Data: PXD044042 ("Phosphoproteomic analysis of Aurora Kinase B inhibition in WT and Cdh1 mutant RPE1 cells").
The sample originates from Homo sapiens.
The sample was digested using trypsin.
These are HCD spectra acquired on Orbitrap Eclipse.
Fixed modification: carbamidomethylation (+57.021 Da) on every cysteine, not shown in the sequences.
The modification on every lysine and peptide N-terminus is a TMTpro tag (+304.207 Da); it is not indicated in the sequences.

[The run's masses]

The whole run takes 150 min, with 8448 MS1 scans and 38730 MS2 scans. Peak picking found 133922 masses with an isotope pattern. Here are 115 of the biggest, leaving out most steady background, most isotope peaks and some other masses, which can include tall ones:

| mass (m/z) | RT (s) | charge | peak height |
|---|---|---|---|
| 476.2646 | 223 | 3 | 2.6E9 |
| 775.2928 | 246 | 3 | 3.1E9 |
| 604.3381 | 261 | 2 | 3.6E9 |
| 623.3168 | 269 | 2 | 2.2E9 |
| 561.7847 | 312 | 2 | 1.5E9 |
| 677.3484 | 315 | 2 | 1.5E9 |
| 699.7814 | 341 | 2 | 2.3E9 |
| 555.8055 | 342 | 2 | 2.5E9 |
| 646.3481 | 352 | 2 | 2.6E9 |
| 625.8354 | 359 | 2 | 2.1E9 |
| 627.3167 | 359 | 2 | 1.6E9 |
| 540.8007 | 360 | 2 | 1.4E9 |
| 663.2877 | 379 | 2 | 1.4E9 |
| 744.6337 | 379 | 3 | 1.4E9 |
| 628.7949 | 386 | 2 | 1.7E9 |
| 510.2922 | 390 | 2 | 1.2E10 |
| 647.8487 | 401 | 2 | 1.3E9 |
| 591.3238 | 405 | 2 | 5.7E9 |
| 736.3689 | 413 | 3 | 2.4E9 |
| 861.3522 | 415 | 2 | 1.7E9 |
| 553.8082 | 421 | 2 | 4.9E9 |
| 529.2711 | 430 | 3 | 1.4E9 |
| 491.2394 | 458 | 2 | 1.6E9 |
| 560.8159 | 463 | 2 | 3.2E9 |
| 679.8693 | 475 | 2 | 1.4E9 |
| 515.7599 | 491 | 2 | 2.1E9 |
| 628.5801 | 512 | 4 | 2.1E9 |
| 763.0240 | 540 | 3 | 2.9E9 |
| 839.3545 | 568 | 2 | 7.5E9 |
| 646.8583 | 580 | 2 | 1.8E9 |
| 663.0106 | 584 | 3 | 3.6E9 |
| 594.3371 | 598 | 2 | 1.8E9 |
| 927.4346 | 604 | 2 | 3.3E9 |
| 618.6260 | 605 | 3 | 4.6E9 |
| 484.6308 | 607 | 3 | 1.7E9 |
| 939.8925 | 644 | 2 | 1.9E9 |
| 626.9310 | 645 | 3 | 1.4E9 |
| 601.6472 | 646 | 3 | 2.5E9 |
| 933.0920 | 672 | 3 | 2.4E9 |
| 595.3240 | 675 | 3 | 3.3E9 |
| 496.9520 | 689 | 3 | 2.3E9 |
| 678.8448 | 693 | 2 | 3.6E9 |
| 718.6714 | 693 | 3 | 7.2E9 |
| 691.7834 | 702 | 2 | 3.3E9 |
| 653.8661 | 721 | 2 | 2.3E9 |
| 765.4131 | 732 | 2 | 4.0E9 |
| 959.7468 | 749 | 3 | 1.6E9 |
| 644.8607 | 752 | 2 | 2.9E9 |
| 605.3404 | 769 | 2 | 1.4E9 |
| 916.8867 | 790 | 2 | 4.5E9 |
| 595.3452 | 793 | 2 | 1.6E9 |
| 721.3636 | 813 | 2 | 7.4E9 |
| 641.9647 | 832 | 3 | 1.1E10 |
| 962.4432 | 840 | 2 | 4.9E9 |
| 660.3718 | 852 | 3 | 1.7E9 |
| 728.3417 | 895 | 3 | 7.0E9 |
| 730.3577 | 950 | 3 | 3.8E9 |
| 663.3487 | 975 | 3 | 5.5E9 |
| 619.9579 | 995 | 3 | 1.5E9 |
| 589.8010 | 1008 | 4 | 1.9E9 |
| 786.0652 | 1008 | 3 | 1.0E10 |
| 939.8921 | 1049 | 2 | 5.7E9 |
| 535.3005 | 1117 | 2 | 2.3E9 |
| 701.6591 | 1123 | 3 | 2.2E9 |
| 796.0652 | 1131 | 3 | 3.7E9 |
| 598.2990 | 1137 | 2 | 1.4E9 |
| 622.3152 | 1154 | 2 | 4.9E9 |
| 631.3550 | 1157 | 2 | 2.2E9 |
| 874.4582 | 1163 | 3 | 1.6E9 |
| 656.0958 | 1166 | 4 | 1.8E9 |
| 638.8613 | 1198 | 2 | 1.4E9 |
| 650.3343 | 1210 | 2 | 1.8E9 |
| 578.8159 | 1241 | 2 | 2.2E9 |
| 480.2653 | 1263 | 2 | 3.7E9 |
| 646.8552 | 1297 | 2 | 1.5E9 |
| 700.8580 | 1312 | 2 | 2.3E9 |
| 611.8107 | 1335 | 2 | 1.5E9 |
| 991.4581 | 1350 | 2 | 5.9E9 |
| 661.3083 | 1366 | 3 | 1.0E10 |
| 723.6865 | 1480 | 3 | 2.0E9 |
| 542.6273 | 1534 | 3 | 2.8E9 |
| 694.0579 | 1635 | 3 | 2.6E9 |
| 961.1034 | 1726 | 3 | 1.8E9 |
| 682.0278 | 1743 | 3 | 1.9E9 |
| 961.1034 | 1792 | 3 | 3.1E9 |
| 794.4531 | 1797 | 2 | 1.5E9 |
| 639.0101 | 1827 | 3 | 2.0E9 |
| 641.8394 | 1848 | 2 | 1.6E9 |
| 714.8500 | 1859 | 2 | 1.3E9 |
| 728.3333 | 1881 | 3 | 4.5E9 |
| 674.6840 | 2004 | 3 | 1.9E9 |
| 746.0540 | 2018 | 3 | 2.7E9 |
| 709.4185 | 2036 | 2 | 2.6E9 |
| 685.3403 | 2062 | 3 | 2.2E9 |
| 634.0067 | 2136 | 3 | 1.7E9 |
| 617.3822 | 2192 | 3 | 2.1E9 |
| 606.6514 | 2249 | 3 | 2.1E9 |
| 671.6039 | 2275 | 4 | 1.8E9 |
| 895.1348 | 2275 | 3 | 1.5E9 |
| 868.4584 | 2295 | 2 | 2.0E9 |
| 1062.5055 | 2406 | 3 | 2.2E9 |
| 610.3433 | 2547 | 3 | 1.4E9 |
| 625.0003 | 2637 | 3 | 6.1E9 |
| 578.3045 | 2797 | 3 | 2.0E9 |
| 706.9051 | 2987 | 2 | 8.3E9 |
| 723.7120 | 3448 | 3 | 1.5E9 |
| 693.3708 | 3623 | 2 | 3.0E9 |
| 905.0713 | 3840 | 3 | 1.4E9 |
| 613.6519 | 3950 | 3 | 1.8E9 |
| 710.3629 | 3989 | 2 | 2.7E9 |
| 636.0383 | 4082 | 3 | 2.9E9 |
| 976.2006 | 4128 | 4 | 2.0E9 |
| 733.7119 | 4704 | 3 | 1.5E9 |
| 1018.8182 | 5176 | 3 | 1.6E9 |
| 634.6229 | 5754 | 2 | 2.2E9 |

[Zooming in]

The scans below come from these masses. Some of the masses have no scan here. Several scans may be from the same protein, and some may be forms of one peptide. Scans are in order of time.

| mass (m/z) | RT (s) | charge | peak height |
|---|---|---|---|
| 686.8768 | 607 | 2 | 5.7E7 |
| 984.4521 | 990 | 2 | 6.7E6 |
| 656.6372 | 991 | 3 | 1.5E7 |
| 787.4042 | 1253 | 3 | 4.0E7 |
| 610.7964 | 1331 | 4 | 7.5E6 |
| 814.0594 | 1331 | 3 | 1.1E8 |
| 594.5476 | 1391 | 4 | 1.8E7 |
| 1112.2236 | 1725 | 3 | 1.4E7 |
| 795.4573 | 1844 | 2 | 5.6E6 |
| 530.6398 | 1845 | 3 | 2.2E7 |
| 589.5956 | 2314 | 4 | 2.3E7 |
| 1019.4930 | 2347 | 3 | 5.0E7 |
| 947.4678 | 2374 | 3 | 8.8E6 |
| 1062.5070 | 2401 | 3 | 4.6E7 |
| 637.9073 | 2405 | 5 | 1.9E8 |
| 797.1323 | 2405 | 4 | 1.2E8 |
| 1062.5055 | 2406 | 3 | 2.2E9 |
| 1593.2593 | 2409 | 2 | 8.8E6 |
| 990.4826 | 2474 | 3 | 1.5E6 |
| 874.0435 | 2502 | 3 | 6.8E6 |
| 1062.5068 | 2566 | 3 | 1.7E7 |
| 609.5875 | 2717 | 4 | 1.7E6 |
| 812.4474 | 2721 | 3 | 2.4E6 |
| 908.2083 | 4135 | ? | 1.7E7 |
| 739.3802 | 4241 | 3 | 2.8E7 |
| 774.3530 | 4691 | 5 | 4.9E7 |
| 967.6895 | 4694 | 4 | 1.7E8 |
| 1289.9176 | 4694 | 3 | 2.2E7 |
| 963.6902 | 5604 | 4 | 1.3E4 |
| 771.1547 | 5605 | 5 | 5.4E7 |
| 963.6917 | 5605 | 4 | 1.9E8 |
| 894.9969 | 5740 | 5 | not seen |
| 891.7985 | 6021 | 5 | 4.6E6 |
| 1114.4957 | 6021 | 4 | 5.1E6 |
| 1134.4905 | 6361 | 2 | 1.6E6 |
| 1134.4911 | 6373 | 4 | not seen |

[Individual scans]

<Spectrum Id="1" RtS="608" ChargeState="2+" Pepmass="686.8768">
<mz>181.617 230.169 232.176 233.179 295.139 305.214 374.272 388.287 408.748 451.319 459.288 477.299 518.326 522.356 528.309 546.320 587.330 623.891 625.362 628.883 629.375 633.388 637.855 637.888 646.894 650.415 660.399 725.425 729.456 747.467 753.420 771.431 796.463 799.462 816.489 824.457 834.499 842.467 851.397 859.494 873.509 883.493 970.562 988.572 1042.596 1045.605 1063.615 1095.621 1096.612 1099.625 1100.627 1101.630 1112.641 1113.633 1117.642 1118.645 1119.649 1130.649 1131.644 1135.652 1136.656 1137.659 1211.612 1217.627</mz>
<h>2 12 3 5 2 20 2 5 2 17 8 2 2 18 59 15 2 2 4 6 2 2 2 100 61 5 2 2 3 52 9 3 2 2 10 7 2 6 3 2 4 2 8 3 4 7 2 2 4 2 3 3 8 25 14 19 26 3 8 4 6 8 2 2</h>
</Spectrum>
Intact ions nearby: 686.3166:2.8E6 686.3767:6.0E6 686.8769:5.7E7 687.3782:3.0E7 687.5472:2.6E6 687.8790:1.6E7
Rank 1: PGS[Phospho]PQAK, 0.99
Assigned peaks: 637.888 p-H3PO4²⁺ | 528.309 b3-H3PO4 | 747.467 y4 | 305.214 intact tag | 522.356 y2 | 451.319 y1 | 816.489 y5-H3PO4 | 753.420 b5-H3PO4 | 459.288 b2 | 824.457 b6-H3PO4 | 650.415 y3 | 873.509 y6-H3PO4 | 625.362 b4-H3PO4 | 729.456 y4-H2O | 851.397 b5 | 408.748 y5-H3PO4²⁺ | 633.388 y3-NH3 | 374.272 a1

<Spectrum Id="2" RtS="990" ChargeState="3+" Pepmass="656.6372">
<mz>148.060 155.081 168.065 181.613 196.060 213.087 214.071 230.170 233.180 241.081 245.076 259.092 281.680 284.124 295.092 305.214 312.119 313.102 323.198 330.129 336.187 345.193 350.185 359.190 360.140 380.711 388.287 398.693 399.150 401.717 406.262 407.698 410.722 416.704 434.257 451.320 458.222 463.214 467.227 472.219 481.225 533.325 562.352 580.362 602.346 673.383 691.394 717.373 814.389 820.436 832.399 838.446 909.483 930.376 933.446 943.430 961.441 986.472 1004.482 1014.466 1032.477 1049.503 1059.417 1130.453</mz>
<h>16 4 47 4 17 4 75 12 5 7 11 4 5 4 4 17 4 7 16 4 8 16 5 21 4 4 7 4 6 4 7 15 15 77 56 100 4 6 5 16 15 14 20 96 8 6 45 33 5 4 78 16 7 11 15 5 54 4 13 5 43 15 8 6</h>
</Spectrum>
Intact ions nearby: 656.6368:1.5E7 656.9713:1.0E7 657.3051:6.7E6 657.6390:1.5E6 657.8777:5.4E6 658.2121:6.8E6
Rank 1: EVS[Phospho]DDEAEEKE, 0.99
Assigned peaks: 580.362 y2 | 832.399 b5-H3PO4 | 434.257 b1 | 961.441 b6-H3PO4 | 691.394 y3-H2O | 1032.477 b7-H3PO4 | 717.373 b4-H3PO4 | 562.352 y2-H2O | 305.214 intact tag | 838.446 y4 | 148.060 y1 | 410.722 y4-H2O²⁺ | 533.325 b2 | 930.376 b5 | 245.076 DE internal | 1059.417 b6 | 602.346 b3-H3PO4 | 406.262 a1 | 241.081 EE-H2O internal | 909.483 y5 | 1130.453 b7 | 281.680 y2-H2O²⁺ | 259.092 EE internal | 312.119 EAE-H2O internal | 330.129 EAE internal | 820.436 y4-H2O

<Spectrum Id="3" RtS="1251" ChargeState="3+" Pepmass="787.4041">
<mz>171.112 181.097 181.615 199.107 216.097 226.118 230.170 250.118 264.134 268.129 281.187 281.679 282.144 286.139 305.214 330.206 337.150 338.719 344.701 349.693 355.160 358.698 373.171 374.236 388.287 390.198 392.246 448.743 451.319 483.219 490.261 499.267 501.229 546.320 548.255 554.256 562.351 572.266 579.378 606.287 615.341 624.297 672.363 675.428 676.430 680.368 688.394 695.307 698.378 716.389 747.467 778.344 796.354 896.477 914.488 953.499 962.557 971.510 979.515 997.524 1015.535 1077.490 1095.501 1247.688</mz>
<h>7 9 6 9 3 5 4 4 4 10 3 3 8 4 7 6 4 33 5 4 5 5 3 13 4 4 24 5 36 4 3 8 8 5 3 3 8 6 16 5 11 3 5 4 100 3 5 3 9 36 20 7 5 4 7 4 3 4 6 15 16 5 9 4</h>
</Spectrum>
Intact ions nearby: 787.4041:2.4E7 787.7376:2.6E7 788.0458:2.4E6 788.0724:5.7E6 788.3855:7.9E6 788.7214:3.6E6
Rank 1: SPGS[Phospho]TPTTPTSSQAPQK, 0.75 or SPGST[Phospho]PTTPTSSQAPQK, 0.20
Assigned peaks, taking the likeliest candidate: 676.430 y3 | 716.389 b5-H3PO4 | 451.319 y1 | 338.719 y3²⁺ | 392.246 b1 | 747.467 y4 | 579.378 y2 | 1015.535 b8-H3PO4 | 374.236 y4²⁺ | 615.341 b4-H3PO4 | 268.129 PTS-H2O internal | 181.097 TP-H2O internal | 199.107 TP internal | 1095.501 b8-H2O | 562.351 y2-NH3 | 501.229 PTSSQ internal | 171.112 TP-CO internal | 914.488 b7-H3PO4 | 305.214 intact tag | 330.206 y3-NH3²⁺ | 572.266 PTSSQA internal | 796.354 b5-H2O | 546.320 b3 | 226.118 PQ internal | 286.139 PTS internal | 1247.688 y9 | 281.679 y2-NH3²⁺ | 216.097 SQ internal | 695.307 b4-H2O | 373.171 PTSS internal | 962.557 y6

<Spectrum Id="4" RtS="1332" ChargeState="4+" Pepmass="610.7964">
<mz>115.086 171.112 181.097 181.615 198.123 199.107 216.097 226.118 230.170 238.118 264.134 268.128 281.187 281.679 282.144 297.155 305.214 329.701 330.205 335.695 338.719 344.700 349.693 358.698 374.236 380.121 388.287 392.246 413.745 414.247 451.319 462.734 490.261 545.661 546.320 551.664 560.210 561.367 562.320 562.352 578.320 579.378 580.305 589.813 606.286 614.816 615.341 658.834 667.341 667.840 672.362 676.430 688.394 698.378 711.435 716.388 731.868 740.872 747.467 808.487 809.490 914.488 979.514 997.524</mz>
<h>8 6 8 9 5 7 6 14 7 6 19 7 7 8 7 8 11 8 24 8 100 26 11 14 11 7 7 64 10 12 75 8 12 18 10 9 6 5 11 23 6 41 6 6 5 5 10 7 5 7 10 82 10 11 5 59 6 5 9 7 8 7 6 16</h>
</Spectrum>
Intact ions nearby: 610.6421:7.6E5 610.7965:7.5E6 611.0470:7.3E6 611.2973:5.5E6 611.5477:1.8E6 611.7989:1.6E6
Rank 1: SPGS[Phospho]TPTT[Phospho]PTSSQAPQK, 0.35 or SPGST[Phospho]PTT[Phospho]PTSSQAPQK, 0.30 or SPGS[Phospho]TPTTPTS[Phospho]SQAPQK, 0.10 or SPGS[Phospho]TPTTPTSS[Phospho]QAPQK, 0.05
Assigned peaks, taking the likeliest candidate: 338.719 y3²⁺ | 676.430 y3 | 451.319 y1 | 392.246 b1 | 716.388 b5-H3PO4 | 579.378 y2 | 330.205 y3-NH3²⁺ | 562.352 y2-NH3 | 226.118 PQ internal | 305.214 intact tag | 374.236 y4²⁺ | 546.320 b3 | 615.341 b4-H3PO4 | 747.467 y4 | 281.679 y2-NH3²⁺ | 181.097 TP-H2O internal | 297.155 QAP internal | 199.107 TP internal | 914.488 b7-H3PO4 | 380.121 PTT[Phospho] internal | 171.112 TP-CO internal | 216.097 SQ internal | 198.123 PQ-CO internal | 561.367 y2-H2O

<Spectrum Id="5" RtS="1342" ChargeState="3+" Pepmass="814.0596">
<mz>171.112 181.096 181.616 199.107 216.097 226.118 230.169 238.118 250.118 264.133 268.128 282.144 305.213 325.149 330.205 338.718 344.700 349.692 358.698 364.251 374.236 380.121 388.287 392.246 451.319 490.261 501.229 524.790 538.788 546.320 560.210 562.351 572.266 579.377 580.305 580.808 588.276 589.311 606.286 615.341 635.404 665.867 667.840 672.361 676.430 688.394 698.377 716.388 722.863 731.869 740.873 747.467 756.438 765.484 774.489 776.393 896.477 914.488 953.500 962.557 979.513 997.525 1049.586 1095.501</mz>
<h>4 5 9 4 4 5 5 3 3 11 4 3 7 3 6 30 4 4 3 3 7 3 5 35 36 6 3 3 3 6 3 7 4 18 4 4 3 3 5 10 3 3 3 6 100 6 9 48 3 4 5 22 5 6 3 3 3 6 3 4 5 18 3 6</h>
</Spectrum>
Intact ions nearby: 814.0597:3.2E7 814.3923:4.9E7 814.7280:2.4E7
Rank 1: SPGS[Phospho]TPTT[Phospho]PTSSQAPQK, 0.50 or SPGST[Phospho]PTT[Phospho]PTSSQAPQK, 0.40
Assigned peaks, taking the likeliest candidate: 676.430 y3 | 716.388 b5-H3PO4 | 451.319 y1 | 392.246 b1 | 338.718 y3²⁺ | 747.467 y4 | 579.377 y2 | 615.341 b4-H3PO4 | 305.213 intact tag | 562.351 y2-NH3 | 374.236 y4²⁺ | 546.320 b3 | 1095.501 b8-H3PO4 | 914.488 b7-H3PO4 | 330.205 y3-NH3²⁺ | 226.118 PQ internal | 181.096 TP-H2O internal | 199.107 TP internal | 216.097 SQ internal | 171.112 TP-CO internal | 572.266 PTSSQA internal | 962.557 y6 | 501.229 PTSSQ internal | 1049.586 y7 | 380.121 PTT[Phospho] internal | 665.867 y10-H3PO4²⁺ | 364.251 a1

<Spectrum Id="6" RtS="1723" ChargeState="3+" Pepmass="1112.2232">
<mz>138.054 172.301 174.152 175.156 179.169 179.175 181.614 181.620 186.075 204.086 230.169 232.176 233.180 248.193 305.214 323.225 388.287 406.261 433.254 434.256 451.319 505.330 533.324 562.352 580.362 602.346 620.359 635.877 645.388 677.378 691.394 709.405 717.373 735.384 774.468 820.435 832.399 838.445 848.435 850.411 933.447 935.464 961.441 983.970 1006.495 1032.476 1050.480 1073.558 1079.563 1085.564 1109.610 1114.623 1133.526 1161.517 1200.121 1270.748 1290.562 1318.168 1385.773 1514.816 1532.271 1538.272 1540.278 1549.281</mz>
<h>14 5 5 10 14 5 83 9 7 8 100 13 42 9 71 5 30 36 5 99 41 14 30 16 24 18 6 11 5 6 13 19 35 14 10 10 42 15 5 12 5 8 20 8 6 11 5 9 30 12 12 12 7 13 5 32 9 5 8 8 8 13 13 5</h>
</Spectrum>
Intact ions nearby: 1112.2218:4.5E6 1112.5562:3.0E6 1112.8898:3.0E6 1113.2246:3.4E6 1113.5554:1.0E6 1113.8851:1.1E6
Relative to scan 2, the neutral mass is about 1366.76 Da heavier. Shared peaks include scan 2's b1 and b2. Shifted by that mass: that scan's y1 to 1514.816 (y7 here).
Rank 1: EVS[Phospho]DDEAEEKEDKEEEK, 0.99
Assigned peaks: 434.256 b1 | 305.214 intact tag | 832.399 b5-H3PO4 | 451.319 y1 | 406.261 a1 | 717.373 b4-H3PO4 | 1270.748 y5 | 533.324 b2 | 1079.563 p-H3PO4³⁺ | 580.362 y2 | 961.441 b6-H3PO4 | 709.405 y3 | 602.346 b3-H3PO4 | 562.352 y2-H2O | 838.445 y4 | 505.330 a2 | 1161.517 b8-H3PO4 | 691.394 y3-H2O | 635.877 y5²⁺ | 1032.476 b7-H3PO4 | 820.435 y4-H2O | 1290.562 b9-H3PO4 | 983.970 b12-H3PO4²⁺ | 1385.773 y6 | 1514.816 y7 | 677.378 KED internal | 1318.168 y14²⁺ | 1200.121 b13-H3PO4²⁺

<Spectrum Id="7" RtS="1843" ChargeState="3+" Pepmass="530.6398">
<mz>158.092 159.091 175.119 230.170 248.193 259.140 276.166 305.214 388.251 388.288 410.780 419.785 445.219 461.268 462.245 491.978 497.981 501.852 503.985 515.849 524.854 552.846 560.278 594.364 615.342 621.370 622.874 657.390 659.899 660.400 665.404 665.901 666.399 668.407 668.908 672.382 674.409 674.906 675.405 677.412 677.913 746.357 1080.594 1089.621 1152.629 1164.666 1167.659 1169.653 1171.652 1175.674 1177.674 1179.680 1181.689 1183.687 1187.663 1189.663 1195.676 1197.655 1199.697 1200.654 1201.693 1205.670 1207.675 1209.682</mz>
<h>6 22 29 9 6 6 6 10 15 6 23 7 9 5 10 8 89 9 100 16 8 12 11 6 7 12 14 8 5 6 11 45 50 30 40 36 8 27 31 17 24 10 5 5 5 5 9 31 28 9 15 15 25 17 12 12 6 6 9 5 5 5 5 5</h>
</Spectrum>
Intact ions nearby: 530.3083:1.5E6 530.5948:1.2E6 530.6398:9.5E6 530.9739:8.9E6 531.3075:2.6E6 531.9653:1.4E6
Rank 1: T[Phospho]KPIWTR, 0.99
Assigned peaks: 497.981 p-H3PO4³⁺ | 672.382 y5 | 175.119 y1 | 410.780 b2-H3PO4²⁺ | 159.091 immonium W | 515.849 b4-H3PO4²⁺ | 552.846 y6²⁺ | 462.245 y3 | 305.214 intact tag | 445.219 y3-NH3 | 276.166 y2 | 259.140 y2-NH3 | 158.092 y1-NH3

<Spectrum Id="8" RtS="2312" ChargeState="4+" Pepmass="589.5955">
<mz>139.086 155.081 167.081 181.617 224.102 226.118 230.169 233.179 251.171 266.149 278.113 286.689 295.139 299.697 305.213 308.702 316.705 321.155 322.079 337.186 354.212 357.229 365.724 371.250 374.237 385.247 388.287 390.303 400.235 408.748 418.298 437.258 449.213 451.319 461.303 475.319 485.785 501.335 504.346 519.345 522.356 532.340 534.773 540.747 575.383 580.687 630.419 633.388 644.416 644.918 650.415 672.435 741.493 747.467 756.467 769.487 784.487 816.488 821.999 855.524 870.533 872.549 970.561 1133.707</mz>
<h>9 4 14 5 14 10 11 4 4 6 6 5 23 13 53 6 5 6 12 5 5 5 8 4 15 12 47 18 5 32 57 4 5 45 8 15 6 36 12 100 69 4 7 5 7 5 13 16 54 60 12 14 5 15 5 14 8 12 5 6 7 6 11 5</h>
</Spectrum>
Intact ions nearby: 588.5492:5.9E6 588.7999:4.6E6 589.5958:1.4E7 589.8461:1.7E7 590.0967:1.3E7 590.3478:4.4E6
Against scan 1, the neutral mass is about 982.61 Da heavier. Shared peaks include that scan's y1, y2, y3 and y4.
Rank 1: ITPPAAKPGS[Phospho]PQAK, 0.99
Assigned peaks: 519.345 b2 | 522.356 y2 | 644.918 b7²⁺ 13C | 418.298 b1 | 644.416 b7²⁺ | 305.213 intact tag | 451.319 y1 | 501.335 b2-H2O | 408.748 y5-H3PO4²⁺ | 390.303 a1 | 633.388 y3-NH3 | 374.237 y4²⁺ | 747.467 y4 | 769.487 PPAAK internal | 672.435 PAAK internal | 650.415 y3 | 816.488 y5-H3PO4 | 322.079 PGS[Phospho] internal | 504.346 y2-H2O | 970.561 y7-H3PO4 | 226.118 PQ internal | 784.487 b5 | 365.724 y4-NH3²⁺ | 575.383 AAK internal | 534.773 y7²⁺ | 266.149 PPA internal | 485.785 y7-H3PO4²⁺ | 855.524 b6 | 337.186 PPAA internal | 155.081 PG internal | 437.258 y6-H3PO4²⁺

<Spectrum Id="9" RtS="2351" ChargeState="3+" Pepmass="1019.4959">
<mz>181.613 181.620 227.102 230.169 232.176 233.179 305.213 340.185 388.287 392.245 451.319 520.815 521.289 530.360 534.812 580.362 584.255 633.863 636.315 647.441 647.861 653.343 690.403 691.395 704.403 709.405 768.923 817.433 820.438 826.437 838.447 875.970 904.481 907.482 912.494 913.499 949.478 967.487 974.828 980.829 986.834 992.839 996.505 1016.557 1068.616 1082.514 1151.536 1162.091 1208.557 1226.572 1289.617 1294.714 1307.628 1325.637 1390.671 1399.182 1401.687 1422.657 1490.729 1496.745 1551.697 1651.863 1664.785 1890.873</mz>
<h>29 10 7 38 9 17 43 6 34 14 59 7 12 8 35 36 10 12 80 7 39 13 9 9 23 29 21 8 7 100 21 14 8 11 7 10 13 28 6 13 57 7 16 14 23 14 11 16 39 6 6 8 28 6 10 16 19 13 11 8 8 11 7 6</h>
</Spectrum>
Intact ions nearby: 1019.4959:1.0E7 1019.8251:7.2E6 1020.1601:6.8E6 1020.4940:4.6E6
Rank 1: SEDKPEIEDVGS[Phospho]DEEEEK, 0.99
Assigned peaks: 826.437 b9²⁺ | 636.315 b3 | 451.319 y1 | 986.834 p-H3PO4³⁺ | 305.213 intact tag | 647.861 b6²⁺ | 1208.557 y8-H3PO4 | 580.362 y2 | 534.812 b4²⁺ | 709.405 y3 | 967.487 y5 | 1307.628 y9-H3PO4 | 1068.616 b4 | 704.403 b7²⁺ | 838.447 y4 | 768.923 b8²⁺ | 1162.091 y15-H3PO4²⁺ | 996.505 b13-H3PO4²⁺ | 1082.514 y6 | 392.245 b1 | 875.970 b10²⁺ | 1422.657 y10-H3PO4 | 949.478 y5-H2O | 521.289 b2 | 1151.536 y7-H3PO4 | 1651.863 b9 | 584.255 PEIED internal | 691.395 y3-H2O | 817.433 b9-H2O²⁺ | 1551.697 y11-H3PO4 | 1294.714 b6 | 530.360 KP internal | 904.481 b11²⁺ | 227.102 PE internal | 820.438 y4-H2O | 1664.785 y12-H3PO4 | 1890.873 y14-H3PO4 | 340.185 PEI internal

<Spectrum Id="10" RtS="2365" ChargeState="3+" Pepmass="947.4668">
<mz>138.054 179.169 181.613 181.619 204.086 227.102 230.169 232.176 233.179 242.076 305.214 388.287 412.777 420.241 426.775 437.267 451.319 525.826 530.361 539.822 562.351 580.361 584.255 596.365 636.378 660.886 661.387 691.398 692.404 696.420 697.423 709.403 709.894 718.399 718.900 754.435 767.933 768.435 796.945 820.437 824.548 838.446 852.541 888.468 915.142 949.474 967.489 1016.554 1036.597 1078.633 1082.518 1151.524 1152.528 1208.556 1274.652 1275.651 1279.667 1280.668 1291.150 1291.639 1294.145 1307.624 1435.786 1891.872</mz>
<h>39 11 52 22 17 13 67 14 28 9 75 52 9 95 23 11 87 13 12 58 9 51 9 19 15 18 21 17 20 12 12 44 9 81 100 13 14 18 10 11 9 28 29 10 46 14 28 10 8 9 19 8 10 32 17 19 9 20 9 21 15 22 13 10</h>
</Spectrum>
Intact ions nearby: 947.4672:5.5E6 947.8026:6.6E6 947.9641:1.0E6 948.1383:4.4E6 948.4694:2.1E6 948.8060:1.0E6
Compared with scan 9, this peptide measures about 216.09 Da lighter. The peaks in common include scan 9's y1, y2, y3, y4, y5 and y6. Shifted by that mass, divided by the ion's charge: that scan's b4 to 852.541 (b2 here), b4²⁺ to 426.775 (b2²⁺ here), b6 to 1078.633 (b4 here), b6²⁺ to 539.822 (b4²⁺ here), b7²⁺ to 596.365 (b5²⁺ here).
Rank 1: DKPEIEDVGS[Phospho]DEEEEK, 0.99
Assigned peaks: 718.900 b7²⁺ 13C | 420.241 b1 | 451.319 y1 | 718.399 b7²⁺ | 305.214 intact tag | 539.822 b4²⁺ | 580.361 y2 | 709.403 y3 | 1208.556 y8-H3PO4 | 852.541 b2 | 838.446 y4 | 967.489 y5 | 426.775 b2²⁺ | 1307.624 y9-H3PO4 | 661.387 b6²⁺ 13C | 1082.518 y6 | 596.365 b5²⁺ | 768.435 b8²⁺ 13C | 660.886 b6²⁺ | 691.398 y3-H2O | 767.933 b8²⁺ | 949.474 y5-H2O | 1435.786 b7 | 227.102 PE internal | 530.361 KP internal | 820.437 y4-H2O | 888.468 b11-H3PO4²⁺ | 1078.633 b4 | 562.351 y2-H2O | 584.255 PEIED internal | 824.548 a2

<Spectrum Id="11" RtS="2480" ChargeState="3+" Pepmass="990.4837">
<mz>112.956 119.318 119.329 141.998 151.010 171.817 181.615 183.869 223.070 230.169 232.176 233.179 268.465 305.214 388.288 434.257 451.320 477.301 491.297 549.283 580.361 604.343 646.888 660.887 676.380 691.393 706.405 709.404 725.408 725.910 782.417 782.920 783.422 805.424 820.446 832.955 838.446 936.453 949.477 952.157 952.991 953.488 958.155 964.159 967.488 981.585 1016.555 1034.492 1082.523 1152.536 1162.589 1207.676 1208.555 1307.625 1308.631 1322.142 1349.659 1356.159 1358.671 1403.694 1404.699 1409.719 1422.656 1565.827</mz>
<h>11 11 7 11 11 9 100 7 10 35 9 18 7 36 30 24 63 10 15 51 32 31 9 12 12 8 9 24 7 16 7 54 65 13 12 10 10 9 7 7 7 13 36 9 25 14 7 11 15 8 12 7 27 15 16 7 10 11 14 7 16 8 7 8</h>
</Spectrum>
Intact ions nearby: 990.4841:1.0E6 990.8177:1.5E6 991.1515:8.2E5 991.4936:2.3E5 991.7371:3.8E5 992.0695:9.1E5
Relative to scan 9, the neutral mass is about 87.04 Da lighter. Recurring here: that scan's y1, y2, y3, y4, y5 and y6. Shifted by that mass, divided by the ion's charge: that scan's b2 to 434.257 (b1 here), b3 to 549.283 (b2 here), b4 to 981.585 (b3 here), b4²⁺ to 491.297 (b3²⁺ here), b6 to 1207.676 (b5 here).
Rank 1: EDKPEIEDVGS[Phospho]DEEEEK, 0.99
Assigned peaks: 783.422 b8²⁺ 13C | 451.320 y1 | 782.920 b8²⁺ | 549.283 b2 | 305.214 intact tag | 580.361 y2 | 604.343 b5²⁺ | 1208.555 y8-H3PO4 | 967.488 y5 | 709.404 y3 | 434.257 b1 | 1308.631 y9-H3PO4 13C | 1082.523 y6 | 491.297 b3²⁺ | 1307.625 y9-H3PO4 | 981.585 b3 | 953.488 b12-H3PO4²⁺ 13C | 660.887 b6²⁺ | 838.446 y4 | 691.393 y3-H2O | 949.477 y5-H2O | 725.408 b7²⁺ | 1422.656 y10-H3PO4 | 1207.676 b5 | 952.991 b12-H3PO4²⁺

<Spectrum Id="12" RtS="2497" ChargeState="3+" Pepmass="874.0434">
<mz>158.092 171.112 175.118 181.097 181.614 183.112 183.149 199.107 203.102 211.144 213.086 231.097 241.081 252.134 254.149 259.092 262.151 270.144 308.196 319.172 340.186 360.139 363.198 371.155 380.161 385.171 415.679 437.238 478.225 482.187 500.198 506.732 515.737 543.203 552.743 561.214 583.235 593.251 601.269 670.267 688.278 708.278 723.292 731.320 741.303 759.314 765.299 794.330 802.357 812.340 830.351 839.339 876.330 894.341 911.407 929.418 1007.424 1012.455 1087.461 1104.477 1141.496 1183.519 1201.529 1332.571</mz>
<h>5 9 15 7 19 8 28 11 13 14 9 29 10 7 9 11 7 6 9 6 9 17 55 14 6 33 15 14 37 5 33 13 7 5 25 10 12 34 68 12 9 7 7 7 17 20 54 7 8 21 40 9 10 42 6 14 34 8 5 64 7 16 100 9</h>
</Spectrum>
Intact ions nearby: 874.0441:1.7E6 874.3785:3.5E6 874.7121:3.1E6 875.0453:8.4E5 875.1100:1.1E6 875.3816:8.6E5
Rank 1: DT[Phospho]SAAVTEEMPPLEGDDDTSR, 0.85 or DTS[Phospho]AAVTEEMPPLEGDDDTSR, 0.10
Assigned peaks, taking the likeliest candidate: 1201.529 y11 | 601.269 y11²⁺ | 1104.477 y10 | 363.198 y3 | 765.299 y7 | 894.341 y8 | 478.225 y4 | 1007.424 y9 | 593.251 y5 | 231.097 TE internal | 183.149 PL-CO internal | 552.743 y10²⁺ | 360.139 TEE internal | 1183.519 y11-H2O | 175.118 y1 | 437.238 PPLE internal | 211.144 PL internal | 203.102 TE-CO internal | 259.092 EE internal | 876.330 y8-H2O | 241.081 EE-H2O internal | 308.196 PPL internal | 340.186 PLE internal | 1332.571 y12 | 171.112 AV internal | 213.086 TE-H2O internal | 262.151 y2 | 708.278 y6 | 1087.461 y10-NH3 | 158.092 y1-NH3

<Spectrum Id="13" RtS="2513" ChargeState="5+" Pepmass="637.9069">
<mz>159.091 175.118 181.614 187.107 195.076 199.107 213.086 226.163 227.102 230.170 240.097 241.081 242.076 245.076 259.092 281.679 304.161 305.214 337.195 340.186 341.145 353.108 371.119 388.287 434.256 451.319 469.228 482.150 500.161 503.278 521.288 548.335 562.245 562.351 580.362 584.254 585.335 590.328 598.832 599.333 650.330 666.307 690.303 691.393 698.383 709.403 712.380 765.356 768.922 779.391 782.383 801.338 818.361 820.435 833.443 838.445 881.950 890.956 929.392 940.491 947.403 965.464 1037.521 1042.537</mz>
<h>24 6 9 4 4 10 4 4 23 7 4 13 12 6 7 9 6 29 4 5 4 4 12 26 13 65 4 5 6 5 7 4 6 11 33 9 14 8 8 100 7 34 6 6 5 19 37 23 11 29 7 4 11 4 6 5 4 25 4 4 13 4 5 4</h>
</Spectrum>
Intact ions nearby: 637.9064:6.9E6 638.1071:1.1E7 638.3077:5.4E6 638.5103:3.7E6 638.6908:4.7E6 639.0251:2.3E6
Relative to scan 9, the neutral mass is about 129.03 Da heavier. Recurring here: that scan's y1, y2, y3 and y4. Moved by the same mass, divided by the ion's charge: scan 9's b1 to 521.288 (b2 here), b2 to 650.330 (b3 here), b3 to 765.356 (b4 here), b4²⁺ to 599.333 (b5²⁺ here), b6²⁺ to 712.380 (b7²⁺ here).
Rank 1: ESEDKPEIEDVGS[Phospho]DEEEEK, 0.99
Assigned peaks: 599.333 b5²⁺ | 451.319 y1 | 712.380 b7²⁺ | 580.362 y2 | 305.214 intact tag | 890.956 b10²⁺ | 765.356 b4 | 227.102 PE internal | 709.403 y3 | 241.081 EE-H2O internal | 434.256 b1 | 768.922 b8²⁺ | 562.351 y2-H2O | 199.107 PE-CO internal | 584.254 PEIED internal | 281.679 y2-H2O²⁺ | 590.328 b5-H2O²⁺ | 650.330 b3 | 521.288 b2 | 259.092 EE internal | 833.443 b9²⁺ | 691.393 y3-H2O | 245.076 ED internal | 340.186 PEI internal | 838.445 y4 | 503.278 b2-H2O | 469.228 PEIE internal | 548.335 DK internal | 226.163 y1²⁺ | 940.491 b11²⁺ | 820.435 y4-H2O | 881.950 b10-H2O²⁺

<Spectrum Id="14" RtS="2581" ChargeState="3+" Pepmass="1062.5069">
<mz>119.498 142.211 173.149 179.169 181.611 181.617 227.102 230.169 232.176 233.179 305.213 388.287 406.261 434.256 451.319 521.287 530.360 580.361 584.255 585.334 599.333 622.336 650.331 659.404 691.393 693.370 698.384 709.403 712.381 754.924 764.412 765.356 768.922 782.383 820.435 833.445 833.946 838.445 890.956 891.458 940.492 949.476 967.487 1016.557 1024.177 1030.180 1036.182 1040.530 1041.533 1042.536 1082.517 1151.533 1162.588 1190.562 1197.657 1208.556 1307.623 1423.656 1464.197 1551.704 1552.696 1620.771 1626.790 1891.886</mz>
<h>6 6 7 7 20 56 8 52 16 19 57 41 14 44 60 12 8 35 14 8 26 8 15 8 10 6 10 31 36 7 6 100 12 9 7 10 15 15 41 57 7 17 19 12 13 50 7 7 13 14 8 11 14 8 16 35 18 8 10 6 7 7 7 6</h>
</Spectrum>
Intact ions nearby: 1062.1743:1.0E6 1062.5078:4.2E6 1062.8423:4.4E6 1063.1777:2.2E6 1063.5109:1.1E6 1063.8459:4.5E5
The same neutral mass as scan 13, at another charge. Shared peaks include that scan's b8²⁺, b9²⁺, b10²⁺, b11²⁺, y1, y2, y3 and y4.
Rank 1: ESEDKPEIEDVGS[Phospho]DEEEEK, 0.99
Assigned peaks: 765.356 b4 | 451.319 y1 | 891.458 b10²⁺ 13C | 305.213 intact tag | 434.256 b1 | 890.956 b10²⁺ | 712.381 b7²⁺ | 580.361 y2 | 1208.556 y8-H3PO4 | 709.403 y3 | 599.333 b5²⁺ | 967.487 y5 | 1307.623 y9-H3PO4 | 949.476 y5-H2O | 1197.657 b5 | 833.946 b9²⁺ 13C | 650.331 b3 | 838.445 y4 | 584.255 PEIED internal | 406.261 a1 | 768.922 b8²⁺ | 521.287 b2 | 1151.533 y7-H3PO4 | 691.393 y3-H2O | 833.445 b9²⁺ | 1082.517 y6 | 530.360 KP internal | 227.102 PE internal | 659.404 KPE internal | 622.336 a3 | 940.492 b11²⁺ | 820.435 y4-H2O | 1552.696 y11-H3PO4 13C | 1551.704 y11-H3PO4 | 764.412 SEDK internal

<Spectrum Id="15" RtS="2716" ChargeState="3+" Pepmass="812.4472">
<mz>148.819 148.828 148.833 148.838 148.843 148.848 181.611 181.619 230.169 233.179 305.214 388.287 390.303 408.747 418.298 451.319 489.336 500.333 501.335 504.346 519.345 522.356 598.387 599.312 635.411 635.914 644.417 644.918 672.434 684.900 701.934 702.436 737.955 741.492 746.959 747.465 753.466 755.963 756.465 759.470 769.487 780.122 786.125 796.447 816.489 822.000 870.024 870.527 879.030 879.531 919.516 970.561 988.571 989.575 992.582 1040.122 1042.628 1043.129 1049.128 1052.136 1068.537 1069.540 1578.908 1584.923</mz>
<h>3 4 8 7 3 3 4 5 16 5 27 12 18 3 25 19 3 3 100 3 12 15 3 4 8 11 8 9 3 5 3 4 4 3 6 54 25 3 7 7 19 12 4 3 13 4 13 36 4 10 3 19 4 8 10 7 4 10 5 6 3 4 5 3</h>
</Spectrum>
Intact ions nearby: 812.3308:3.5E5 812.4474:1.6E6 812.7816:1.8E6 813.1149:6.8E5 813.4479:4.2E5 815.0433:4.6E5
Against scan 8, the neutral mass is about 79.97 Da heavier. The peaks in common include scan 8's b1, y1, y2 and y4. Shifted by that mass: that scan's b2 to 599.312.
Rank 1: IT[Phospho]PPAAKPGS[Phospho]PQAK, 0.99
Assigned peaks: 501.335 b2-H3PO4 | 747.465 y4 | 305.214 intact tag | 418.298 b1 | 769.487 PPAAK internal | 970.561 y7-H3PO4 | 451.319 y1 | 390.303 a1 | 522.356 y2 | 816.489 y5-H3PO4 | 870.024 y12-H3PO4²⁺ | 635.914 b7-H3PO4²⁺ 13C | 635.411 b7-H3PO4²⁺ | 702.436 y8-H3PO4²⁺ 13C | 1069.540 y7 13C | 599.312 b2 | 701.934 y8-H3PO4²⁺ | 1068.537 y7 | 408.747 y5-H3PO4²⁺ | 598.387 b3-H3PO4 | 504.346 y2-H2O | 672.434 PAAK internal

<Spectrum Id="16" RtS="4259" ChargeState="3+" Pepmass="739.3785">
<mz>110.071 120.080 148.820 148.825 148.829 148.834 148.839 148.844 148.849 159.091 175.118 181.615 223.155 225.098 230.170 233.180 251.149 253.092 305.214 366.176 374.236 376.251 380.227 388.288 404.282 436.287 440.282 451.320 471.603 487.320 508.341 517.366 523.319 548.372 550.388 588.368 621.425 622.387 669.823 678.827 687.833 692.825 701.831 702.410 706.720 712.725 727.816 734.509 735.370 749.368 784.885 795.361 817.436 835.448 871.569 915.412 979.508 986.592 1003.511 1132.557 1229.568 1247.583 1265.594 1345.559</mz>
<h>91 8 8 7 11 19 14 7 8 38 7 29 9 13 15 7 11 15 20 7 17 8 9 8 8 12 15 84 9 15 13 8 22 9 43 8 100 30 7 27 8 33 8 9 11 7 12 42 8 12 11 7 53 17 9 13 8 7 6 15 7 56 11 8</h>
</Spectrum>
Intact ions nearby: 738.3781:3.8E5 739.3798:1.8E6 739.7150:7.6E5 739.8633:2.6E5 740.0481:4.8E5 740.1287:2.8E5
Rank 1: S[Phospho]LTNDWEDHLAVK, 0.98
Assigned peaks: 621.425 y3 | 110.071 immonium H | 451.320 y1 | 1247.583 b8-H3PO4 | 817.436 b5-H3PO4 | 550.388 y2 | 734.509 y4 | 159.091 immonium W | 692.825 b9-H3PO4²⁺ | 305.214 intact tag | 1132.557 b7-H3PO4 | 487.320 b2-H3PO4 | 253.092 DH internal | 915.412 b5 | 225.098 DH-CO internal | 749.368 b10-H3PO4²⁺ | 436.287 y5²⁺ | 706.720 p-H3PO4³⁺ | 784.885 b11-H3PO4²⁺ | 251.149 HL internal | 871.569 y5 | 223.155 HL-CO internal | 702.410 b4-H3PO4 | 588.368 b3-H3PO4 | 1345.559 b8 | 366.176 DHL internal | 986.592 y6 | 1003.511 b6-H3PO4

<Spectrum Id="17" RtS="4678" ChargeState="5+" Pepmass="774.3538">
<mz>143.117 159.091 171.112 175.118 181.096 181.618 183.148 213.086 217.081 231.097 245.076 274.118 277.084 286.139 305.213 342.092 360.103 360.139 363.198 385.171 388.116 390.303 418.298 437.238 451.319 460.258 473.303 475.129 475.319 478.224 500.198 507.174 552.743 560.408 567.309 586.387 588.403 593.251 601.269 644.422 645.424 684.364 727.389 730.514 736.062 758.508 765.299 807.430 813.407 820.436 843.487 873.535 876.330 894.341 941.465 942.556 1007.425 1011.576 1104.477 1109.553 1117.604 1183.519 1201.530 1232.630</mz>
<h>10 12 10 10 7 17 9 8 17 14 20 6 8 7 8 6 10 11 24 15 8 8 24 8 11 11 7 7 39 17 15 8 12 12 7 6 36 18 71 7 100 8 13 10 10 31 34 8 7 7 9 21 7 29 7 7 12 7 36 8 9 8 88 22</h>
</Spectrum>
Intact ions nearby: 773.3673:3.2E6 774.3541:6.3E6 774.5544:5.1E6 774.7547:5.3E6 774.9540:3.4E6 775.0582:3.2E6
Against scan 12, the neutral mass is about 1247.62 Da heavier. Recurring here: scan 12's y5, y7, y8, y9, y10, y10²⁺, y11 and y11²⁺.
Rank 1: LGLGIDEDDPTADDTSAAVTEEM[Oxidation]PPLEGDDDTSR, 0.99
Assigned peaks: 645.424 b4 | 1201.530 y11 | 601.269 y11²⁺ | 475.319 b2 | 588.403 b3 | 1104.477 y10 | 765.299 y7 | 758.508 b5 | 894.341 y8 | 363.198 y3 | 418.298 b1 | 1232.630 b9 | 873.535 b6 | 245.076 DE internal | 593.251 y5 | 478.224 y4 | 217.081 DT internal | 385.171 DPTA internal | 500.198 PTADD internal | 231.097 TE internal | 552.743 y10²⁺ | 560.408 a3 | 1007.425 y9 | 360.139 TEE internal | 175.118 y1 | 360.103 DED internal | 730.514 a5 | 143.117 GL-CO internal | 171.112 GL internal | 1117.604 b8 | 437.238 PPLE internal | 305.213 intact tag | 277.084 EM[Oxidation] internal | 507.174 TEEM[Oxidation] internal | 213.086 DP internal | 1183.519 y11-H2O | 390.303 a1 | 475.129 DEDD internal | 876.330 y8-H2O | 286.139 GID internal | 342.092 DED-H2O internal

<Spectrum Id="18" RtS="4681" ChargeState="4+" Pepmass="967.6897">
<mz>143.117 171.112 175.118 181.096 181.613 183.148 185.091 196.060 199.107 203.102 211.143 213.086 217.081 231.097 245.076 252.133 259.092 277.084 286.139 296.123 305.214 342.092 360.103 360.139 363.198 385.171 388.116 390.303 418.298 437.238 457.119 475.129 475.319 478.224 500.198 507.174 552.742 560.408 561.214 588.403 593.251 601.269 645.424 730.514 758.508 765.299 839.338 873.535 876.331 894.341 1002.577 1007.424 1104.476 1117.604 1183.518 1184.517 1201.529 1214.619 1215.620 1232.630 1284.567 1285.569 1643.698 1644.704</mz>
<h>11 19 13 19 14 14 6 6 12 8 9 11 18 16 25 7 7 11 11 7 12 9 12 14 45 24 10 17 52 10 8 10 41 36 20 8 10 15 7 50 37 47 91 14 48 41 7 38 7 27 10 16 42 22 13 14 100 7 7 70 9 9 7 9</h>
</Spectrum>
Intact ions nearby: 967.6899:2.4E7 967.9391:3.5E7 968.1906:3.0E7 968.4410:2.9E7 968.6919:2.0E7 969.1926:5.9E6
The same neutral mass as scan 17, at another charge and at about the same time. Recurring here: scan 17's y5, y7, y8, y9, y10, y10²⁺, y11 and y11²⁺.
Rank 1: LGLGIDEDDPTADDTSAAVTEEM[Oxidation]PPLEGDDDTSR, 0.99
Assigned peaks: 1201.529 y11 | 645.424 b4 | 1232.630 b9 | 418.298 b1 | 588.403 b3 | 758.508 b5 | 601.269 y11²⁺ | 363.198 y3 | 1104.476 y10 | 475.319 b2 | 765.299 y7 | 873.535 b6 | 593.251 y5 | 478.224 y4 | 894.341 y8 | 245.076 DE internal | 385.171 DPTA internal | 1117.604 b8 | 500.198 PTADD internal | 181.096 PT-H2O internal | 171.112 GL internal | 217.081 DT internal | 390.303 a1 | 231.097 TE internal | 1007.424 y9 | 560.408 a3 | 1184.517 y11-H2O 13C | 183.148 PL-CO internal | 360.139 TEE internal | 730.514 a5 | 1183.518 y11-H2O | 175.118 y1 | 360.103 DED internal | 199.107 PT internal | 305.214 intact tag | 143.117 GL-CO internal | 213.086 DP internal | 277.084 EM[Oxidation] internal | 286.139 GID internal | 437.238 PPLE internal | 475.129 DEDD internal | 1002.577 b7 | 552.742 y10²⁺ | 1285.569 y12-CH4SO 13C | 1644.704 y15-CH4SO 13C | 342.092 DED-H2O internal | 1284.567 y12-CH4SO | 211.143 PL internal | 203.102 TE-CO internal | 507.174 TEEM[Oxidation] internal | 876.331 y8-H2O | 1215.620 b9-H2O 13C | 1214.619 b9-H2O | 1643.698 y15-CH4SO | 259.092 EE internal | 185.091 DP-CO internal

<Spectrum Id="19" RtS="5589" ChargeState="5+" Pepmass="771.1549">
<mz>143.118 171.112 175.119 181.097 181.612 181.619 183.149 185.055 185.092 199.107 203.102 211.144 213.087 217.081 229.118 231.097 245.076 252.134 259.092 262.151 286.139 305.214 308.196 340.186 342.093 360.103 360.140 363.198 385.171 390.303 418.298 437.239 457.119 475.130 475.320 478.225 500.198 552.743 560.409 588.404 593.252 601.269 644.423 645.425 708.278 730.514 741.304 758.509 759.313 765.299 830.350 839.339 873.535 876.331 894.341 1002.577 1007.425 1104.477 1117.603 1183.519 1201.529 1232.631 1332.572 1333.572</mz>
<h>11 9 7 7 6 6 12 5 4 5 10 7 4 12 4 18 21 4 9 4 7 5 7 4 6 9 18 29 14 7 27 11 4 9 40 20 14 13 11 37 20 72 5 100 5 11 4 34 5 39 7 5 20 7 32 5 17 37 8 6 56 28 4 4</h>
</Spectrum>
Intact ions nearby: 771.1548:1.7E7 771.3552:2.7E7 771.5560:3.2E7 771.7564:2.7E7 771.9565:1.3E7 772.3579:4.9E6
Compared with scan 18, the neutral mass is about 15.99 Da lighter. The peaks in common include that scan's y5, y7, y8, y9, y10, y10²⁺, y11 and y11²⁺.
Rank 1: LGLGIDEDDPTADDTSAAVTEEMPPLEGDDDTSR, 0.99
Assigned peaks: 645.425 b4 | 601.269 y11²⁺ | 1201.529 y11 | 475.320 b2 | 765.299 y7 | 1104.477 y10 | 588.404 b3 | 758.509 b5 | 894.341 y8 | 363.198 y3 | 1232.631 b9 | 418.298 b1 | 245.076 DE internal | 873.535 b6 | 478.225 y4 | 593.252 y5 | 231.097 TE internal | 360.140 TEE internal | 1007.425 y9 | 500.198 PTADD internal | 385.171 DPTA internal | 552.743 y10²⁺ | 217.081 DT internal | 183.149 PL-CO internal | 560.409 a3 | 143.118 GL-CO internal | 437.239 PPLE internal | 730.514 a5 | 203.102 TE-CO internal | 360.103 DED internal | 475.130 DEDD internal | 171.112 GL internal | 259.092 EE internal | 1117.603 b8 | 876.331 y8-H2O | 286.139 GID internal | 211.144 PL internal | 390.303 a1 | 308.196 PPL internal | 181.097 PT-H2O internal | 175.119 y1 | 342.093 DED-H2O internal | 1183.519 y11-H2O | 1002.577 b7 | 305.214 intact tag | 199.107 PT internal | 708.278 y6 | 340.186 PLE internal | 262.151 y2 | 1333.572 y12 13C | 213.087 DP internal | 185.092 DP-CO internal | 1332.572 y12 | 229.118 ID internal

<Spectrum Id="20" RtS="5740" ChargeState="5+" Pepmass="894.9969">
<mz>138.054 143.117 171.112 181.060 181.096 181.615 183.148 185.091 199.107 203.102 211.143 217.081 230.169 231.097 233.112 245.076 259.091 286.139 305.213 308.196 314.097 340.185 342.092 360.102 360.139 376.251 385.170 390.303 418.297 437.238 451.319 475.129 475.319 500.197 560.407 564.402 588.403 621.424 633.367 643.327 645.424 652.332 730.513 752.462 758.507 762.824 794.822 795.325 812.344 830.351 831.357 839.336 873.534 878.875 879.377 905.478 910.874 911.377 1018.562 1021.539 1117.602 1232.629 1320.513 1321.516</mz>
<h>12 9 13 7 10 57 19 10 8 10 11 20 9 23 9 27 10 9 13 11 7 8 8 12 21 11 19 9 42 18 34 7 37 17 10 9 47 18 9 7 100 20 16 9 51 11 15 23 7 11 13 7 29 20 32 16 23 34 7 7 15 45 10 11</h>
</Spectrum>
Compared with scan 17, the neutral mass is about 603.22 Da heavier. The peaks in common include that scan's b1, b2, b3, b4, b5, b6, b8 and b9.
Rank 1: LGLGIDEDDPTADDTSAAVTEEMPPLEGDDDTSRM[Oxidation]EEVD, 0.85 or LGLGIDEDDPTADDTSAAVTEEM[Oxidation]PPLEGDDDTSRMEEVD, 0.05
Assigned peaks, taking the likeliest candidate: 645.424 b4 | 758.507 b5 | 588.403 b3 | 1232.629 b9 | 418.297 b1 | 475.319 b2 | 911.377 y16²⁺ 13C | 879.377 y16-CH4SO²⁺ 13C | 873.534 b6 | 910.874 y16²⁺ | 360.139 TEE internal | 878.875 y16-CH4SO²⁺ | 385.170 DPTA internal | 437.238 PPLE internal | 500.197 PTADD internal | 730.513 a5 | 1117.602 b8 | 305.213 intact tag | 360.102 DED internal | 308.196 PPL internal | 1321.516 y12-CH4SO 13C | 1320.513 y12-CH4SO | 560.407 a3 | 390.303 a1 | 233.112 y2 | 286.139 GID internal | 340.185 PLE internal | 342.092 DED-H2O internal | 475.129 DEDD internal

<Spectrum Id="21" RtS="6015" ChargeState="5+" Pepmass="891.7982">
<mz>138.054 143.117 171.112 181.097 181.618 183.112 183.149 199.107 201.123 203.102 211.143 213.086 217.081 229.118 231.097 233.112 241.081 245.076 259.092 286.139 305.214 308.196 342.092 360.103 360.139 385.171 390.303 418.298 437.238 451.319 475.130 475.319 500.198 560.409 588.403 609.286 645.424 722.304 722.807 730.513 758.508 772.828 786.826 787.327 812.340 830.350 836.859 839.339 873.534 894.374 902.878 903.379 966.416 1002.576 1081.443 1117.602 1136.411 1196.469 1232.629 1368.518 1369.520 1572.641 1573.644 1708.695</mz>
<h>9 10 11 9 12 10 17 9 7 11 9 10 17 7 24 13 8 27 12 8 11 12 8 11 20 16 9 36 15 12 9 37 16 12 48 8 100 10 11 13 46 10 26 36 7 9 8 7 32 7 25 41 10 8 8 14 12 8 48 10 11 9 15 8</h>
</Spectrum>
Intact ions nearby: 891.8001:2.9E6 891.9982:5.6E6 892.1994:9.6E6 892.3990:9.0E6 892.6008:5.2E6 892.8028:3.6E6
Against scan 20, this peptide measures about 15.99 Da lighter. Shared peaks include that scan's b2, b3, b4, b5, b6, b8, b9 and y2. Moved by the same mass, divided by the ion's charge: that scan's y16²⁺ to 902.878.
Rank 1: LGLGIDEDDPTADDTSAAVTEEMPPLEGDDDTSRMEEVD, 0.90
Assigned peaks: 645.424 b4 | 588.403 b3 | 1232.629 b9 | 758.508 b5 | 903.379 y16²⁺ 13C | 475.319 b2 | 418.298 b1 | 873.534 b6 | 245.076 DE internal | 902.878 y16²⁺ | 231.097 TE internal | 360.139 TEE internal | 217.081 DT internal | 183.149 PL-CO internal | 500.198 PTADD internal | 385.171 DPTA internal | 437.238 PPLE internal | 1117.602 b8 | 730.513 a5 | 233.112 y2 | 560.409 a3 | 259.092 EE internal | 308.196 PPL internal | 1369.520 y12 13C | 203.102 TE-CO internal | 171.112 GL internal | 305.214 intact tag | 360.103 DED internal | 1368.518 y12 | 966.416 y8 | 183.112 VT-H2O internal | 143.117 GL-CO internal | 213.086 DP internal | 390.303 a1 | 181.097 PT-H2O internal | 475.130 DEDD internal | 199.107 PT internal | 211.143 PL internal | 342.092 DED-H2O internal | 286.139 GID internal | 1002.576 b7 | 241.081 EE-H2O internal | 609.286 PPLEGD internal | 1081.443 y9 | 1196.469 y10 | 201.123 VT internal | 229.118 ID internal

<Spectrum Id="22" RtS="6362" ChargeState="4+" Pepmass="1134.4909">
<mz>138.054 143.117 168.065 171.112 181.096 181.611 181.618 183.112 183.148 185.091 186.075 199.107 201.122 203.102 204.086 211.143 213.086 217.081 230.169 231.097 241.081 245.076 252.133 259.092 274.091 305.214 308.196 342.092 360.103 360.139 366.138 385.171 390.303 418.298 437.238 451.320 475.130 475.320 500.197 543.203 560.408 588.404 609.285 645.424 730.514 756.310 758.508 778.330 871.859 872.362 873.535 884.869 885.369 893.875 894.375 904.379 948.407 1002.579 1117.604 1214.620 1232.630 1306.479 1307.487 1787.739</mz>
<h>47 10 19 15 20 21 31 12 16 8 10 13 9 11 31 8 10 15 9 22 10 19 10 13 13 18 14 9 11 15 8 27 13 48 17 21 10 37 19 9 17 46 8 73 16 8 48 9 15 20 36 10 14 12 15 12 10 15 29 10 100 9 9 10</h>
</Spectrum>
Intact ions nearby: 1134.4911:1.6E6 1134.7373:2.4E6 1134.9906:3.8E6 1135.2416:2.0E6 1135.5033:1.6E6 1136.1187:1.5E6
Relative to scan 21, the neutral mass is about 79.98 Da heavier. The peaks in common include scan 21's b2, b3, b4, b5, b6, b7, b8 and b9.
Rank 1: LGLGIDEDDPTADDTSAAVTEEMPPLEGDDDTS[Phospho]RMEEVD, 0.60 or LGLGIDEDDPTADDTSAAVTEEMPPLEGDDDT[Phospho]SRMEEVD, 0.25
Assigned peaks, taking the likeliest candidate: 1232.630 b9 | 645.424 b4 | 758.508 b5 | 418.298 b1 | 588.404 b3 | 475.320 b2 | 873.535 b6 | 1117.604 b8 | 385.171 DPTA internal | 231.097 TE internal | 181.096 PT-H2O internal | 500.197 PTADD internal | 245.076 DE internal | 305.214 intact tag | 560.408 a3 | 437.238 PPLE internal | 183.148 PL-CO internal | 730.514 a5 | 894.375 y16-H3PO4²⁺ 13C | 1002.579 b7 | 171.112 GL internal | 217.081 DT internal | 360.139 TEE internal | 308.196 PPL internal | 259.092 EE internal | 390.303 a1 | 199.107 PT internal | 183.112 VT-H2O internal | 893.875 y16-H3PO4²⁺ | 203.102 TE-CO internal | 360.103 DED internal | 213.086 DP internal | 241.081 EE-H2O internal | 475.130 DEDD internal | 143.117 GL-CO internal | 948.407 y8-H3PO4 | 1214.620 b9-H2O | 342.092 DED-H2O internal | 201.122 VT internal | 211.143 PL internal | 609.285 PPLEGD internal | 185.091 DP-CO internal

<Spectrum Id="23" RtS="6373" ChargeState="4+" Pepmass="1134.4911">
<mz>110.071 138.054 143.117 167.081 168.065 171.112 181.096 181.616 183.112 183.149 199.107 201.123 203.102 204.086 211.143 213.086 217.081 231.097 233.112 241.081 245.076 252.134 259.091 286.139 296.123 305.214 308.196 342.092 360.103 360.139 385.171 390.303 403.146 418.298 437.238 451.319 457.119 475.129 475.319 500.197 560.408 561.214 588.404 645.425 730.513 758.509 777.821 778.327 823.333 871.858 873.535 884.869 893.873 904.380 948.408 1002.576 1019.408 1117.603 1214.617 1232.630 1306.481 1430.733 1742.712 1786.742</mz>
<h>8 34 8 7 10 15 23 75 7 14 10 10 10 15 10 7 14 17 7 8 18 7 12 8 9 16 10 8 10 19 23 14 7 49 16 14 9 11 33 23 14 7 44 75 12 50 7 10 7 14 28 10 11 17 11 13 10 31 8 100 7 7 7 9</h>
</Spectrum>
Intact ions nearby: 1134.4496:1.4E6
Relative to scan 21, this peptide measures about 79.98 Da heavier. Shared peaks include scan 21's b3, b4, b5, b6, b7, b8, b9 and y2.
Rank 1: LGLGIDEDDPTADDTSAAVTEEMPPLEGDDDTS[Phospho]RMEEVD, 0.60 or LGLGIDEDDPTADDTSAAVTEEMPPLEGDDDT[Phospho]SRMEEVD, 0.30
Assigned peaks, taking the likeliest candidate: 1232.630 b9 | 645.425 b4 | 758.509 b5 | 418.298 b1 | 588.404 b3 | 475.319 b2 | 1117.603 b8 | 873.535 b6 | 500.197 PTADD internal | 385.171 DPTA internal | 181.096 PT-H2O internal | 360.139 TEE internal | 245.076 DE internal | 231.097 TE internal | 305.214 intact tag | 437.238 PPLE internal | 171.112 GL internal | 217.081 DT internal | 390.303 a1 | 183.149 PL-CO internal | 560.408 a3 | 1002.576 b7 | 259.091 EE internal | 730.513 a5 | 475.129 DEDD internal | 893.873 y16-H3PO4²⁺ | 948.408 y8-H3PO4 | 203.102 TE-CO internal | 199.107 PT internal | 360.103 DED internal | 211.143 PL internal | 201.123 VT internal | 308.196 PPL internal | 1786.742 y16-H3PO4 | 1214.617 b9-H2O | 342.092 DED-H2O internal | 241.081 EE-H2O internal | 143.117 GL-CO internal | 286.139 GID internal | 213.086 DP internal | 233.112 y2 | 1430.733 b11 | 403.146 TADD internal | 183.112 VT-H2O internal

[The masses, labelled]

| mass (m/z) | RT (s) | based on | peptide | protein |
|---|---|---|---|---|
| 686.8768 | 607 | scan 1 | PGS[Phospho]PQAK | NUP214 |
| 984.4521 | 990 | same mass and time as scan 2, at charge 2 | EVS[Phospho]DDEAEEKE | HSP90AA1 |
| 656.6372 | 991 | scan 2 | EVS[Phospho]DDEAEEKE | HSP90AA1 |
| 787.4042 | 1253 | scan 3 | SPGS[Phospho]TPTTPTSSQAPQK (site uncertain) | NUP214 |
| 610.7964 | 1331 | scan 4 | SPGS[Phospho]TPTT[Phospho]PTSSQAPQK (site uncertain) | NUP214 |
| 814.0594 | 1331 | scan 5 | SPGS[Phospho]TPTT[Phospho]PTSSQAPQK (site uncertain) | NUP214 |
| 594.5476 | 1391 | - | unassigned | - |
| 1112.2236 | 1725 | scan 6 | EVS[Phospho]DDEAEEKEDKEEEK | HSP90AA1 |
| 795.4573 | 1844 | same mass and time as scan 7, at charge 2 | T[Phospho]KPIWTR | HSP90AA1 (or a close relative) |
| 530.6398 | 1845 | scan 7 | T[Phospho]KPIWTR | HSP90AA1 (or a close relative) |
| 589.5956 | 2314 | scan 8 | ITPPAAKPGS[Phospho]PQAK | NUP214 |
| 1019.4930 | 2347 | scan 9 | SEDKPEIEDVGS[Phospho]DEEEEK | HSP90AA1 |
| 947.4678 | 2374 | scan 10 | DKPEIEDVGS[Phospho]DEEEEK | HSP90AA1 (or a close relative) |
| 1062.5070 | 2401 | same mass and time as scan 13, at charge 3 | ESEDKPEIEDVGS[Phospho]DEEEEK | HSP90AA1 |
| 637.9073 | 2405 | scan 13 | ESEDKPEIEDVGS[Phospho]DEEEEK | HSP90AA1 |
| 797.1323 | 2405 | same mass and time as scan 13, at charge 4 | ESEDKPEIEDVGS[Phospho]DEEEEK | HSP90AA1 |
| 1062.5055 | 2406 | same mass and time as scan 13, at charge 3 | ESEDKPEIEDVGS[Phospho]DEEEEK | HSP90AA1 |
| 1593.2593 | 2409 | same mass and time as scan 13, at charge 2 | ESEDKPEIEDVGS[Phospho]DEEEEK | HSP90AA1 |
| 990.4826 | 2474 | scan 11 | EDKPEIEDVGS[Phospho]DEEEEK | HSP90AA1 |
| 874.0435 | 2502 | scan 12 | DT[Phospho]SAAVTEEMPPLEGDDDTSR (site uncertain) | HSP90AA1 (or a close relative) |
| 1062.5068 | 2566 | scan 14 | ESEDKPEIEDVGS[Phospho]DEEEEK | HSP90AA1 |
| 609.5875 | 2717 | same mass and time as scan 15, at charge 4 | IT[Phospho]PPAAKPGS[Phospho]PQAK | NUP214 |
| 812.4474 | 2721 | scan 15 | IT[Phospho]PPAAKPGS[Phospho]PQAK | NUP214 |
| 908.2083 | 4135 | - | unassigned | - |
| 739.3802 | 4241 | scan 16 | S[Phospho]LTNDWEDHLAVK | HSP90AA1 (or a close relative) |
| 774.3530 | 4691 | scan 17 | LGLGIDEDDPTADDTSAAVTEEM[Oxidation]PPLEGDDDTSR | HSP90AA1 |
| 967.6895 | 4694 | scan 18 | LGLGIDEDDPTADDTSAAVTEEM[Oxidation]PPLEGDDDTSR | HSP90AA1 |
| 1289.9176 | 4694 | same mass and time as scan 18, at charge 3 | LGLGIDEDDPTADDTSAAVTEEM[Oxidation]PPLEGDDDTSR | HSP90AA1 |
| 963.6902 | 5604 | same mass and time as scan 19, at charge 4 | LGLGIDEDDPTADDTSAAVTEEMPPLEGDDDTSR | HSP90AA1 |
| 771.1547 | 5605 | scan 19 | LGLGIDEDDPTADDTSAAVTEEMPPLEGDDDTSR | HSP90AA1 |
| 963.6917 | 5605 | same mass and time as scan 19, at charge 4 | LGLGIDEDDPTADDTSAAVTEEMPPLEGDDDTSR | HSP90AA1 |
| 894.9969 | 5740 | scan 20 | LGLGIDEDDPTADDTSAAVTEEMPPLEGDDDTSRM[Oxidation]EEVD (site uncertain) | HSP90AA1 |
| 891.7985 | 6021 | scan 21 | LGLGIDEDDPTADDTSAAVTEEMPPLEGDDDTSRMEEVD | HSP90AA1 |
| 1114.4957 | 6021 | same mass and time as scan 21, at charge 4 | LGLGIDEDDPTADDTSAAVTEEMPPLEGDDDTSRMEEVD | HSP90AA1 |
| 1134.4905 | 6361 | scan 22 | LGLGIDEDDPTADDTSAAVTEEMPPLEGDDDTS[Phospho]RMEEVD (site uncertain) | HSP90AA1 |
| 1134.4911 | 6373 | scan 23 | LGLGIDEDDPTADDTSAAVTEEMPPLEGDDDTS[Phospho]RMEEVD (site uncertain) | HSP90AA1 |

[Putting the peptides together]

- Scans 1, 3, 4, 5, 8 and 15: 3 peptides of Nuclear pore complex protein Nup214 (NUP214, P35658). These scans cover residues 430-446 and 669-682 of its 2090 residues.
- Scans 2, 6, 7, 9, 10, 11, 12, 13, 14, 16, 17, 18, 19, 20, 21, 22 and 23: 11 peptides of Heat shock protein HSP 90-alpha (HSP90AA1, P07900). These scans cover residues 229-245, 251-269, 293-299, 315-327 and 694-732 of its 732 residues. 4 of the peptides could also come from a close relative.